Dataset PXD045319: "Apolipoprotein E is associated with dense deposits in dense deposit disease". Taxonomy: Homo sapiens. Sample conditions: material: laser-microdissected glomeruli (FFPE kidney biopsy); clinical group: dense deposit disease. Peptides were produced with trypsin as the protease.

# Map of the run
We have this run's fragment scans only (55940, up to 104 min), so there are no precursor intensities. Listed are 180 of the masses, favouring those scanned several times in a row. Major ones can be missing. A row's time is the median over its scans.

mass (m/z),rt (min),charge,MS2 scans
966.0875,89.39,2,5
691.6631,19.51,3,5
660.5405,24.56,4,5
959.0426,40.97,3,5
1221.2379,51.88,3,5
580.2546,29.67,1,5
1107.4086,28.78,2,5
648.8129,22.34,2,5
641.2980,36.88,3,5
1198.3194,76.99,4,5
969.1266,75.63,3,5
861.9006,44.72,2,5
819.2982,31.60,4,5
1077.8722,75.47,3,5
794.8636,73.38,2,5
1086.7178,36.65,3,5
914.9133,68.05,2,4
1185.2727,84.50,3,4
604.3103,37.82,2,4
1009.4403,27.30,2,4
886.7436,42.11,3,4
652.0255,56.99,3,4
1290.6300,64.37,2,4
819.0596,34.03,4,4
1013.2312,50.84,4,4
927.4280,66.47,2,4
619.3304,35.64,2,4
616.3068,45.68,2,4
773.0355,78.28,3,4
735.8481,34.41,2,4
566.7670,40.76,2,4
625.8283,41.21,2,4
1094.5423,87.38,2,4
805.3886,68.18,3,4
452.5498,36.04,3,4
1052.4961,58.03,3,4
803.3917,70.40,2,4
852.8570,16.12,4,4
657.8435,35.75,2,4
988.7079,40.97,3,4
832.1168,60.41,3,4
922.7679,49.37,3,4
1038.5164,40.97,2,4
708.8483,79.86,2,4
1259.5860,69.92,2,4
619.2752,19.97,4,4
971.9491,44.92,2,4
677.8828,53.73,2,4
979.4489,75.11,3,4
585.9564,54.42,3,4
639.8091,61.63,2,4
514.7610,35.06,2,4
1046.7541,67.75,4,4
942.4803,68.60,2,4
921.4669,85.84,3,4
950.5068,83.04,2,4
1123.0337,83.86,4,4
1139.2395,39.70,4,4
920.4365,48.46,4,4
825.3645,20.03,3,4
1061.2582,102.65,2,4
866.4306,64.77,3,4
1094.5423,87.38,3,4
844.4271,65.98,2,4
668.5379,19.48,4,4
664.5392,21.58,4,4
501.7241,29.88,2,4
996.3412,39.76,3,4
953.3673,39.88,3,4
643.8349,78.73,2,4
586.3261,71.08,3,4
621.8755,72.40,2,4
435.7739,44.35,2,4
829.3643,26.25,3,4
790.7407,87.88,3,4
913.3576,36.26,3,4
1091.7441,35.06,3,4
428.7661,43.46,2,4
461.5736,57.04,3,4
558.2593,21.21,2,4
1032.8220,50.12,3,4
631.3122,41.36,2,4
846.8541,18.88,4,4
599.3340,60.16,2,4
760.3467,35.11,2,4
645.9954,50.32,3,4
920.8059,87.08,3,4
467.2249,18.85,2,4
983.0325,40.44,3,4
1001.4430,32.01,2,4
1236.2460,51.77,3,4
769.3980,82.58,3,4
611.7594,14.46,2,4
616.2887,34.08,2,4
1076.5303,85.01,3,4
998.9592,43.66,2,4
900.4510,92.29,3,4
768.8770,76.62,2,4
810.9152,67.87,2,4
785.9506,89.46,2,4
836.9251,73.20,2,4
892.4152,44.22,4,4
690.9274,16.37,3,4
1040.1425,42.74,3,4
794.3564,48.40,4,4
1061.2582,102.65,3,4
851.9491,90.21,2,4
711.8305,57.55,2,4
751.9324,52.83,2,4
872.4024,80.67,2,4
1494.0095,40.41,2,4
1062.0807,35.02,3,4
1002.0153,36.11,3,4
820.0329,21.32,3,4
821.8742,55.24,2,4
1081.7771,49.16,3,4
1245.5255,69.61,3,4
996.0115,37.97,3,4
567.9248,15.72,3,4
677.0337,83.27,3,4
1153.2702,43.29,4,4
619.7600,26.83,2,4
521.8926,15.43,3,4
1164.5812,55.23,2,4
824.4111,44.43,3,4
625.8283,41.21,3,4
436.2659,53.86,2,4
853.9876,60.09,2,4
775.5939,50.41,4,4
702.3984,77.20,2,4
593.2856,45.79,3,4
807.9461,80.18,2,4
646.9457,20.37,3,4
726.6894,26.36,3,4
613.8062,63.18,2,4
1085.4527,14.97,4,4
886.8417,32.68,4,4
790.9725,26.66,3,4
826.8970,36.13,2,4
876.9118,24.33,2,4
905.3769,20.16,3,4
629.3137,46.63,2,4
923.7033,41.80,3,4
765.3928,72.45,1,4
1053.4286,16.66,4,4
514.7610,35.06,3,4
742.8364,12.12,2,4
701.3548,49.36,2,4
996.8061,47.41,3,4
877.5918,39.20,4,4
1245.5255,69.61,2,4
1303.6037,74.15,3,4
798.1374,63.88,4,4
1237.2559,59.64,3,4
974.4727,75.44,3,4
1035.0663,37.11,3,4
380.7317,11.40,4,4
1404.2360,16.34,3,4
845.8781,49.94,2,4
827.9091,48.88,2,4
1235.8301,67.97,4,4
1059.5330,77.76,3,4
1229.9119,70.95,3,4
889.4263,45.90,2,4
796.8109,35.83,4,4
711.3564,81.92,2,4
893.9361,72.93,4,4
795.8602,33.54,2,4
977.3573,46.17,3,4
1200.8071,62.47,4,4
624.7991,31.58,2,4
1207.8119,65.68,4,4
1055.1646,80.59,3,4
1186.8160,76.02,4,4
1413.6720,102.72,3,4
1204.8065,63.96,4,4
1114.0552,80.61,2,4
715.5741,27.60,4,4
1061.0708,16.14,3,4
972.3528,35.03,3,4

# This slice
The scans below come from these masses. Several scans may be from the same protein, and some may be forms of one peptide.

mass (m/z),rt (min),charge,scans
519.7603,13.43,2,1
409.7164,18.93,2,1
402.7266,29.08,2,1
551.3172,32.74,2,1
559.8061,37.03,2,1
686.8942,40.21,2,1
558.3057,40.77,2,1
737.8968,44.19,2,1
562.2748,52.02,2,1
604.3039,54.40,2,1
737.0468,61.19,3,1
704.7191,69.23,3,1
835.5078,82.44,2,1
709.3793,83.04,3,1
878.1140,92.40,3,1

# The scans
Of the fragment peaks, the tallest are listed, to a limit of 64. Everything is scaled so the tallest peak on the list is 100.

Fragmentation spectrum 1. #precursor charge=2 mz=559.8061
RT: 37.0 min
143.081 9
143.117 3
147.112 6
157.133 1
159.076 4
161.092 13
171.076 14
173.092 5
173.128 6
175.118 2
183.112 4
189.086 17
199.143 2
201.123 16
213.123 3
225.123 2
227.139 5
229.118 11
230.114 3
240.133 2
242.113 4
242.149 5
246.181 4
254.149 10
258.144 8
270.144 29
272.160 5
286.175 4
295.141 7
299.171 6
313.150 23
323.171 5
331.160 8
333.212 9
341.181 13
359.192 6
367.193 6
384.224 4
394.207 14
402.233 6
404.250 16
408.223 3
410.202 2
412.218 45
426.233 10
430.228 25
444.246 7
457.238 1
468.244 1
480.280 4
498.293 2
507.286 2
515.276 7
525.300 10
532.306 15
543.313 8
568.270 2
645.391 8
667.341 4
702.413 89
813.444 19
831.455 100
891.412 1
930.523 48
What it could be:
* STVEGIQASVK - 99%
Protein: Vinculin (VCL, P18206)
Explained peaks: y8 = 831.455, y7 = 702.413, y9 = 930.523, b3-H2O = 270.144, y8-H2O = 813.444, b2 = 189.086, y4 = 404.250, int. TV = 201.123, y5 = 532.306, b2-H2O = 171.076, a2 = 161.092, int. VE = 229.118, y3 = 333.212, y5-NH3 2+ = 258.144, y6 = 645.391, y5-NH3 = 515.276, y1 = 147.112, int. TV-CO = 173.128, int. GIQ = 299.171, int. IQ = 242.149, int. TV-H2O = 183.112, int. AS = 159.076, y2 = 246.181, y10-H2O 2+ = 507.286

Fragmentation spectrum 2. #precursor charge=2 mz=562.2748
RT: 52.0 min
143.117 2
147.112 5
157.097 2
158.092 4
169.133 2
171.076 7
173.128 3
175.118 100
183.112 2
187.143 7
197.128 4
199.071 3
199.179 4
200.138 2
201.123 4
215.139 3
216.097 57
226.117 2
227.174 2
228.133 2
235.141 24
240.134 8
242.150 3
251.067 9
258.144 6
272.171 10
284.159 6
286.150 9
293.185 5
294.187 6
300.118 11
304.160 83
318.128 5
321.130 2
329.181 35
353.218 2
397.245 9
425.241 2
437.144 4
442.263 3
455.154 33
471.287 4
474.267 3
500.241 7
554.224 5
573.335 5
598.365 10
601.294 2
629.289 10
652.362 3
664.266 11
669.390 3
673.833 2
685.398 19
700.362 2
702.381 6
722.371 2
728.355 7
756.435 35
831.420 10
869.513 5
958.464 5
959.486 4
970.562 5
What it could be:
* TNLLQVC(triox)ER - 90%
Protein: Vinculin (VCL, P18206)
Explained peaks: y1 = 175.118, y2 = 304.160, b2 = 216.097, b3 = 329.181, y3 = 455.154, y5-H2O = 664.266, int. VC(triox) = 251.067, y2-H2O = 286.150, y4 = 554.224, y1-NH3 = 158.092, int. LL-CO = 199.179, y3-H2O = 437.144, b2-NH3 = 199.071, int. LQ = 242.150, b6-NH3 = 652.362, b4 = 442.263, b6 = 669.390, int. NL = 228.133, int. NL-CO = 200.138, int. LL = 227.174, b4-NH3 = 425.241

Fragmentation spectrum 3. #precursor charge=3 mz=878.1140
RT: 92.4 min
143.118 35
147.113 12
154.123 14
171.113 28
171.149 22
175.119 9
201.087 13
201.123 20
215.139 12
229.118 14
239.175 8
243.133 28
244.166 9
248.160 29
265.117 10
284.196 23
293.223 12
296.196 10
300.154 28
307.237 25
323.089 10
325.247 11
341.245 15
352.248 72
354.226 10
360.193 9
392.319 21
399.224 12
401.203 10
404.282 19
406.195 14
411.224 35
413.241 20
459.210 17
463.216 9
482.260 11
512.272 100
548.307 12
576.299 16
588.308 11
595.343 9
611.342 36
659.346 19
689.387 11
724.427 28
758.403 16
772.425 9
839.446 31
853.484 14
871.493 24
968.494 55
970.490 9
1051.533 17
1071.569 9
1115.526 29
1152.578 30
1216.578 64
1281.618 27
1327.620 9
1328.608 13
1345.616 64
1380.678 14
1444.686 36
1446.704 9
What it could be:
* GILEYLTVAEVVETM(ox)EDLVTYTK - 99%
Protein: Vinculin (VCL, P18206)
Explained peaks: y4 = 512.272, y10 = 1216.578, y11 = 1345.616, y8 = 968.494, y12 = 1444.686, y5 = 611.342, y3 = 411.224, a2 = 143.118, y7 = 839.446, y10-CH4SO = 1152.578, y9 = 1115.526, y2 = 248.160, int. VAE = 300.154, b2 = 171.113, int. LE = 243.133, y6 = 724.427, y11-CH4SO = 1281.618, b8-H2O = 871.493, b3 = 284.196, int. TV = 201.123, b4 = 413.241, y9-CH4SO = 1051.533, b5 = 576.299, int. EV = 229.118, int. LEY = 406.195, int. AE = 201.087, int. VAEV = 399.224, a5 = 548.307, y1 = 147.113, int. LT = 215.139, b6 = 689.387, int. TVAE = 401.203, int. TY = 265.117, b7-H2O = 772.425, b10-H2O = 1071.569, y11-H2O = 1327.620

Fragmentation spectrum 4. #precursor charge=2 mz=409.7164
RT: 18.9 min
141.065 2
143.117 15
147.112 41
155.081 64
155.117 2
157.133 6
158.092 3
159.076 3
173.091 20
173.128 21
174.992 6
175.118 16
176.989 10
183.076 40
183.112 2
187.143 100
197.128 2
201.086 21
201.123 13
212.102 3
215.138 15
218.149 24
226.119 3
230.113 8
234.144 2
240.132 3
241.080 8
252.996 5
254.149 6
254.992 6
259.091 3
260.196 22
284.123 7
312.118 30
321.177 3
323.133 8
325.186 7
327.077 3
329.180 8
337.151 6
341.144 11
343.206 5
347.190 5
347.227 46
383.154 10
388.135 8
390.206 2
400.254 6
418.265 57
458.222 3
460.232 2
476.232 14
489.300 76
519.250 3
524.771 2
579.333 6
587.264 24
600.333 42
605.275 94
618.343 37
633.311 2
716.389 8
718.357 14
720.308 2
What it could be:
* EAEAASIK - 99%
Protein: Vinculin (VCL, P18206)
Explained peaks: y5 = 489.300, y4 = 418.265, y3 = 347.227, y6-H2O = 600.333, y1 = 147.112, b2-H2O = 183.076, y6 = 618.343, b3-H2O = 312.118, y2 = 260.196, b2 = 201.086, a2 = 173.091, y4-NH3 2+ = 201.123, b4-H2O = 383.154, int. AAS = 230.113, y4-H2O = 400.254, int. AAS-H2O = 212.102, int. AS = 159.076, int. AS-H2O = 141.065

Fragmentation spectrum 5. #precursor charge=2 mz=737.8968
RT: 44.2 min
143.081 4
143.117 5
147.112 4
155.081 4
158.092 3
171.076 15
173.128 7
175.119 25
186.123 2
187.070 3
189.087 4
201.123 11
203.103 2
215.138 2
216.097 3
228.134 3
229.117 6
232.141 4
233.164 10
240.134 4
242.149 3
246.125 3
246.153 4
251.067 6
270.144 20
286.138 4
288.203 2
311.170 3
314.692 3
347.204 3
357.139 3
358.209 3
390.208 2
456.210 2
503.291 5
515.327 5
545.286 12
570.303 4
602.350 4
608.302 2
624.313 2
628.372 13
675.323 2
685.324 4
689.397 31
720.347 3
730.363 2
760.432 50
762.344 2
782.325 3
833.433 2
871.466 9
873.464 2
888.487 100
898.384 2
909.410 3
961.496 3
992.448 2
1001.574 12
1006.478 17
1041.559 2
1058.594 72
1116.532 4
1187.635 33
Against scan 1, the neutral mass is about 356.18 Da heavier. Recurring here: that scan's b2. Shifted by that mass: scan 1's y1 to 503.291 (y4 here), y3 to 689.397 (y6 here), y4 to 760.432 (y7 here), y5 to 888.487 (y8 here), y6 to 1001.574 (y9 here).
What it could be:
* STVEGIQASVK(fo)TAR - 90%
Protein: Vinculin (VCL, P18206)
Explained peaks: y8 = 888.487, y10 = 1058.594, y7 = 760.432, y11 = 1187.635, y6 = 689.397, y1 = 175.119, b3-H2O = 270.144, b2-H2O = 171.076, y9 = 1001.574, int. TV = 201.123, y8-NH3 = 871.466, int. TV-CO = 173.128, int. VE = 229.117, y4 = 503.291, y2 = 246.153, int. VEG = 286.138, b2 = 189.087, y3 = 347.204, int. IQ = 242.149, int. EG = 187.070, y1-NH3 = 158.092, y10-NH3 = 1041.559, b5-H2O = 456.210

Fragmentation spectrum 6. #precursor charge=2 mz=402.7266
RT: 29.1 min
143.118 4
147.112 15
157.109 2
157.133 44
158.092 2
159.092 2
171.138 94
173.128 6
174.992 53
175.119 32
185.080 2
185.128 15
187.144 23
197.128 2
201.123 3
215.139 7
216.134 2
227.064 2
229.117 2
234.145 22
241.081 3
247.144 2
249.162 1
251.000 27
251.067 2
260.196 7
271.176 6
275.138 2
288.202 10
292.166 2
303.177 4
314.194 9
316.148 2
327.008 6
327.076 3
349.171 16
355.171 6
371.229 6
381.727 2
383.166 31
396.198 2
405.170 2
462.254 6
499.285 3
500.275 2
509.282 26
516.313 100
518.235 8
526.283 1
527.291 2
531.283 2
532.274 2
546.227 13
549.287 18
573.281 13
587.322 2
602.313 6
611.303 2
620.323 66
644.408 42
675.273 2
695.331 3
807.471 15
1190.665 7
What it could be:
* ALASIDSK - 99%
Protein: Vinculin (VCL, P18206)
Explained peaks: y6 = 620.323, a2 = 157.133, y2 = 234.145, y5 = 549.287, y3 = 349.171, y1 = 147.112, b2 = 185.128, y6-H2O = 602.313, y4 = 462.254, y2-H2O = 216.134, int. SID = 316.148

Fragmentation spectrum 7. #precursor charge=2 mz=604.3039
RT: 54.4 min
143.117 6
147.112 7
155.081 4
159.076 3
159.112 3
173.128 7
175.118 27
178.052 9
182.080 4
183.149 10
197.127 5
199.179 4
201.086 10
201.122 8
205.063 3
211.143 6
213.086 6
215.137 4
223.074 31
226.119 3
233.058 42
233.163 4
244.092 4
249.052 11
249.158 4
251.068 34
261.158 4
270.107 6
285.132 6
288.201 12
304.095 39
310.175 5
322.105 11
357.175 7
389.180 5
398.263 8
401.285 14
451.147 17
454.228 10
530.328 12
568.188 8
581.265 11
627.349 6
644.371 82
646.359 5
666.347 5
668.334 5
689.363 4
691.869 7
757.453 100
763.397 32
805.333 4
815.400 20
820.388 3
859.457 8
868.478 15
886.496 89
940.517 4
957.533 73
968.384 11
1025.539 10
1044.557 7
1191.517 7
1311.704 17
What it could be:
* M(diox)SAEINEIIR - 90%
Protein: Vinculin (VCL, P18206)
Explained peaks: y6 = 757.453, y7 = 886.496, y5 = 644.371, y8 = 957.533, b2-H2O = 233.058, b3-H2O = 304.095, b2 = 251.068, a2 = 223.074, y1 = 175.118, b4 = 451.147, y7-H2O = 868.478, y3 = 401.285, y4 = 530.328, y2 = 288.201, b3 = 322.105, int. AE = 201.086, y9 = 1044.557, int. EIN = 357.175, y5-NH3 = 627.349, int. NE = 244.092, int. SA = 159.076

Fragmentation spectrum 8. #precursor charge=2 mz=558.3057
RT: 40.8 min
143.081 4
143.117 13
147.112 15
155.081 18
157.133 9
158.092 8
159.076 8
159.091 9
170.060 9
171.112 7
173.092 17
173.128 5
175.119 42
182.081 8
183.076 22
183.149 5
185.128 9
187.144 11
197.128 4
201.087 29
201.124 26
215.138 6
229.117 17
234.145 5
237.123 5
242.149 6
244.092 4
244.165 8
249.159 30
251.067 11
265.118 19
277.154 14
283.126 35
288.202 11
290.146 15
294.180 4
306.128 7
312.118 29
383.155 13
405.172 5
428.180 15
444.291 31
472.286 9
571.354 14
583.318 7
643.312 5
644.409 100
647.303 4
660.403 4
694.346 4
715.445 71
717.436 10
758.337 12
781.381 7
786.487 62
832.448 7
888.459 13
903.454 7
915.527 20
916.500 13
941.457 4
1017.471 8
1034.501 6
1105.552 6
Against scan 4, the neutral mass is about 297.18 Da heavier. The peaks in common include that scan's b2. Moved by the same mass: scan 4's y1 to 444.291 (y3 here), y3 to 644.409 (y5 here), y4 to 715.445 (y6 here), y5 to 786.487 (y7 here), y6 to 915.527 (y8 here).
What it could be:
* EAEAASIK(fo)IR - 90%
Protein: Vinculin (VCL, P18206)
Explained peaks: y5 = 644.409, y6 = 715.445, y7 = 786.487, y1 = 175.119, y3 = 444.291, b2 = 201.087, b3-H2O = 312.118, int. SI = 201.124, b2-H2O = 183.076, y8 = 915.527, a2 = 173.092, b4-H2O = 383.155, y2 = 288.202, y1-NH3 = 158.092, int. AS = 159.076, int. SI-CO = 173.128, int. AA = 143.081

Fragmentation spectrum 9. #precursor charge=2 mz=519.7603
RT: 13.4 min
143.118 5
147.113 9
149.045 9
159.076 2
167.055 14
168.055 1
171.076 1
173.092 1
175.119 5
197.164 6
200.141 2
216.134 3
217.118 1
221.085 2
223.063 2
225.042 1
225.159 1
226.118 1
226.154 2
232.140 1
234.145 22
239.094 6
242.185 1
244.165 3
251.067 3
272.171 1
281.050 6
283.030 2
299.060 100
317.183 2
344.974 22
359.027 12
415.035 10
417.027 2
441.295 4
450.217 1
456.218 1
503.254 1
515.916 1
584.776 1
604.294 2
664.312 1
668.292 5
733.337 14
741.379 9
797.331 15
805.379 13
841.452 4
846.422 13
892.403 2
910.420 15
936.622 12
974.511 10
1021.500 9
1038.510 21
What it could be:
* KLEAM(ox)TN(deam)SK - 99%
Protein: Vinculin (VCL, P18206)
Explained peaks: y2 = 234.145, prec = 1038.510, y7 = 797.331, y8 = 910.420, y7-CH4SO = 733.337, b7 = 805.379, y8-CH4SO = 846.422, y1 = 147.113, b7-CH4SO = 741.379, y6 = 668.292, y2-H2O = 216.134, y6-CH4SO = 604.294, b8 = 892.403, b2-NH3 = 225.159, b2 = 242.185, y4 = 450.217, y2-NH3 = 217.118

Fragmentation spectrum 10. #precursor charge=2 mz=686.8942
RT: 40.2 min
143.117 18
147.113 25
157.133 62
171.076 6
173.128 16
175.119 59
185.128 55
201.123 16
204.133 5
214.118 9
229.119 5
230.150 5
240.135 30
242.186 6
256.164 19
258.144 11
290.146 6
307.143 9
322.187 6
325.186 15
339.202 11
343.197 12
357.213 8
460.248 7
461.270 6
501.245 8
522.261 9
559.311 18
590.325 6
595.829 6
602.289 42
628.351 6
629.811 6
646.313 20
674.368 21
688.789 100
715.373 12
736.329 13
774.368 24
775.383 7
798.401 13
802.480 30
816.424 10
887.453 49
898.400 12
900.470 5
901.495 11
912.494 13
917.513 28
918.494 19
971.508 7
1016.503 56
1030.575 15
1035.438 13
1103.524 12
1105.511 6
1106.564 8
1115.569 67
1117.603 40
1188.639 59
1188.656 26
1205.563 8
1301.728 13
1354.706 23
Against scan 6, this peptide measures about 568.34 Da heavier. The peaks in common include scan 6's b2 and y1. Moved by the same mass: that scan's y2 to 802.480 (y7 here), y3 to 917.513 (y8 here), y4 to 1030.575 (y9 here), y5 to 1117.603 (y10 here), y6 to 1188.656 (y11 here).
What it could be:
* ALASIDSK(me)LNQAK - 85%
Protein: Vinculin (VCL, P18206)
Explained peaks: a2 = 157.133, b2 = 185.128, y10 = 1117.603, y7 = 802.480, y8 = 917.513, y11 = 1188.656, y1 = 147.113, b3 = 256.164, y10 2+ = 559.311, y2-NH3 = 201.123, b4-H2O = 325.186, y9 = 1030.575, y12 = 1301.728, b4 = 343.197, y4 = 460.248, y8-NH3 = 900.470

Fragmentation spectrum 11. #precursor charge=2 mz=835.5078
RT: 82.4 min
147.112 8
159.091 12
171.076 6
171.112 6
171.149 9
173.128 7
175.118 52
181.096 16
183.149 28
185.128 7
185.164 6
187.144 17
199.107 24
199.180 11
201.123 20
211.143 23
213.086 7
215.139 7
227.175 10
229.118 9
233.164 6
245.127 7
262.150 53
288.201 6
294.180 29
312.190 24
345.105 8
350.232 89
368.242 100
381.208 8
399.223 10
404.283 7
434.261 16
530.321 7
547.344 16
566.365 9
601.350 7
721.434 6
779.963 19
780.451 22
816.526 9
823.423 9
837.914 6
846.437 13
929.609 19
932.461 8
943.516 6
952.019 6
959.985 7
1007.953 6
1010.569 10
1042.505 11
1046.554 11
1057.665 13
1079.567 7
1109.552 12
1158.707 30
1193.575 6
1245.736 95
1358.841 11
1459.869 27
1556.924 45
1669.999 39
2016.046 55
What it could be:
* IPTISTQLK(fo)ILSTVK - 90%
Protein: Vinculin (VCL, P18206)
Explained peaks: y11 = 1245.736, y14 = 1556.924, prec = 1669.999, y10 = 1158.707, b3-H2O = 294.180, a2 = 183.149, y13 = 1459.869, b3 = 312.190, b2 = 211.143, y8 = 929.609, y4 = 434.261, y5 = 547.344, y9 = 1057.665, y12 = 1358.841, int. PTIS = 399.223, b9 = 1010.569, y7 = 816.526, y1 = 147.112, y5-NH3 = 530.321, y13-H2O 2+ = 721.434

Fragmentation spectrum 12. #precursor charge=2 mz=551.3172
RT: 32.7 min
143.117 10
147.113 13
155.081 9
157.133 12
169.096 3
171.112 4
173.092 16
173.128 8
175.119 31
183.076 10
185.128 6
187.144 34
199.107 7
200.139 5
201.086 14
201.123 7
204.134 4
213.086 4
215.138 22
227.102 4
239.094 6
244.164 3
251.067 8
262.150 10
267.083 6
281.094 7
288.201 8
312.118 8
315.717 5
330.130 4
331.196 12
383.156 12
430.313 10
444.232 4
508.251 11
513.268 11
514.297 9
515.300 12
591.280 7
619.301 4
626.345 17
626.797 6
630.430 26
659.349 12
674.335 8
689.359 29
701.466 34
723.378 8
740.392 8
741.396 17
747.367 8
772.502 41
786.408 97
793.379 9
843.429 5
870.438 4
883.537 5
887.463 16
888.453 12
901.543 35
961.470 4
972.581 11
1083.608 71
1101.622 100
Relative to scan 8, the neutral mass is about 13.98 Da lighter. The peaks in common include scan 8's b2, y1 and y2. Moved by the same mass: that scan's y3 to 430.313, y5 to 630.430, y6 to 701.466, y7 to 772.502, y8 to 901.543.
What it could be:
* EAEAASIK(me)IR - 90%
Protein: Vinculin (VCL, P18206)
Explained peaks: prec = 1101.622, y7 = 772.502, y8 = 901.543, y6 = 701.466, y1 = 175.119, y5 = 630.430, a2 = 173.092, b2 = 201.086, b4-H2O = 383.156, y9 = 972.581, y3 = 430.313, b2-H2O = 183.076, b3-H2O = 312.118, y2 = 288.201, y5 2+ = 315.717, y8-H2O = 883.537, b3 = 330.130

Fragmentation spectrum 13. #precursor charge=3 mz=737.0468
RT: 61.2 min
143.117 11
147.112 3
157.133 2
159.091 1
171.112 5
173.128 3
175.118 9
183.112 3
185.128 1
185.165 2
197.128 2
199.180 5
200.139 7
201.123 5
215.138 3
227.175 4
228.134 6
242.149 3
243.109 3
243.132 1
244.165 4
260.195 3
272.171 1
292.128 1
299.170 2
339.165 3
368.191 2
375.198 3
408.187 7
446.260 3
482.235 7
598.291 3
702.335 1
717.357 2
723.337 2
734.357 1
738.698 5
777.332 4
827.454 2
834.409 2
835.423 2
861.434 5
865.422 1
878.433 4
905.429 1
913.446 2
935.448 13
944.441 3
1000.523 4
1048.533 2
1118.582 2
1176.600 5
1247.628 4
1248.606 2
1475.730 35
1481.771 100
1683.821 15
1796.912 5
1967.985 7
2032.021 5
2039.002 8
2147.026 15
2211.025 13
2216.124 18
What it could be:
* AVAGNISDPGLQK(me)SFLDSGYR - 35%
Protein: Vinculin (VCL, P18206), if the peptide is right
Explained peaks: y13 = 1481.771, y15 = 1683.821, a2 = 143.117, y1 = 175.118, y19 = 2039.002, y4 = 482.235, y18 = 1967.985, int. NI-CO = 200.139, int. NI = 228.134, b2 = 171.112, int. IS = 201.123, y16 = 1796.912, int. IS-H2O = 183.112, int. IS-CO = 173.128, y8 = 944.441, b3 = 242.149, int. AGN = 243.109, b4 = 299.170

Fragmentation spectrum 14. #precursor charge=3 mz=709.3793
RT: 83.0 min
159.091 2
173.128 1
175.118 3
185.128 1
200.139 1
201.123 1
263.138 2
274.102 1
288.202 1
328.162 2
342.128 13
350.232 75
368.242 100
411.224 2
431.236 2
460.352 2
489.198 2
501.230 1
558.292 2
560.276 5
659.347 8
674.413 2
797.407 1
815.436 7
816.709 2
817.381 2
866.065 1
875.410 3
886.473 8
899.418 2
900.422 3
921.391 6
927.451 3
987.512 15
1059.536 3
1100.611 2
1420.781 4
What it could be:
* AQQVSQGLDVLTAK(fo)VENAAR - 90%
Protein: Vinculin (VCL, P18206)
Explained peaks: y9 = 987.512, y6 = 659.347, y8 = 886.473, y7 = 815.436, y5 = 560.276, y1 = 175.118, b9 = 927.451, y10 = 1100.611, y4 = 431.236, b3 = 328.162

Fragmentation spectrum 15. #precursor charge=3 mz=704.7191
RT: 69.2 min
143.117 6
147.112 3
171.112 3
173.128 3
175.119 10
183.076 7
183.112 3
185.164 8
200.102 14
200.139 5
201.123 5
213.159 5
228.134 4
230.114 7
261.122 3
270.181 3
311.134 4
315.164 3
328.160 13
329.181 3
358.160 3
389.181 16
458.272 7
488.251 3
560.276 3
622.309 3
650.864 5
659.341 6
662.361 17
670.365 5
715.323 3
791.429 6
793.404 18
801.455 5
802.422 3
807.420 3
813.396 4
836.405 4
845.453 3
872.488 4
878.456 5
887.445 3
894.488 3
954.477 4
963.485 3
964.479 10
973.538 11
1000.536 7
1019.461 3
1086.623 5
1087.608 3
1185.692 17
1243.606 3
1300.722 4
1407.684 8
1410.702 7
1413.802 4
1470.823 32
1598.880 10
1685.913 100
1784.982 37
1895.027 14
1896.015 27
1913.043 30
Against scan 14, this peptide measures about 13.98 Da lighter. Recurring here: that scan's b3, y1, y5 and y6. Shifted by that mass: that scan's y7 to 801.455, y8 to 872.488, y9 to 973.538, y10 to 1086.623.
What it could be:
* AQQVSQGLDVLTAK(me)VENAAR - 90%
Protein: Vinculin (VCL, P18206)
Explained peaks: y16 = 1685.913, y17 = 1784.982, y14 = 1470.823, y18 = 1913.043, y18-NH3 = 1896.015, y11 = 1185.692, y18-H2O = 1895.027, b2 = 200.102, b3 = 328.160, y9 = 973.538, y1 = 175.119, y15 = 1598.880, int. VL-CO = 185.164, b2-NH3 = 183.076, y6 = 659.341, int. GL-CO = 143.117, y15-NH3 2+ = 791.429, y10 = 1086.623, int. VL = 213.159, y7 = 801.455, y12 2+ = 650.864, int. QV-CO = 200.139, y12 = 1300.722, y8 = 872.488, int. QV = 228.134, b3-NH3 = 311.134, y13 = 1413.802, int. GL = 171.112, int. QVS = 315.164, y5 = 560.276

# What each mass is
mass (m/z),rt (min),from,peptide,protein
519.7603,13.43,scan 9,KLEAM(ox)TN(deam)SK,VCL
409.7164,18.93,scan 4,EAEAASIK,VCL
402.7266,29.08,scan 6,ALASIDSK,VCL
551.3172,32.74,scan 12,EAEAASIK(me)IR,VCL
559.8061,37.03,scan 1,STVEGIQASVK,VCL
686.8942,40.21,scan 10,ALASIDSK(me)LNQAK,VCL
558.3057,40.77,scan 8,EAEAASIK(fo)IR,VCL
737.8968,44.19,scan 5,STVEGIQASVK(fo)TAR,VCL
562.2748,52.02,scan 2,TNLLQVC(triox)ER,VCL
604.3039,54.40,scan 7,M(diox)SAEINEIIR,VCL
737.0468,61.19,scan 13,AVAGNISDPGLQK(me)SFLDSGYR (only a guess),"VCL, if the peptide is right"
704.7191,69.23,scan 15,AQQVSQGLDVLTAK(me)VENAAR,VCL
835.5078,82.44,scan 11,IPTISTQLK(fo)ILSTVK,VCL
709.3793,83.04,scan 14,AQQVSQGLDVLTAK(fo)VENAAR,VCL
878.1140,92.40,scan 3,GILEYLTVAEVVETM(ox)EDLVTYTK,VCL

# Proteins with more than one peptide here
- Scans 1, 2, 3, 4, 5, 6, 7, 8, 9, 10, 11, 12, 14 and 15: 12 peptides of Vinculin (VCL, P18206). These scans cover residues 140-162, 237-246, 269-281, 353-381, 656-669, 1047-1070 and 1108-1117 of its 1134 residues. Scan 13 may belong here too.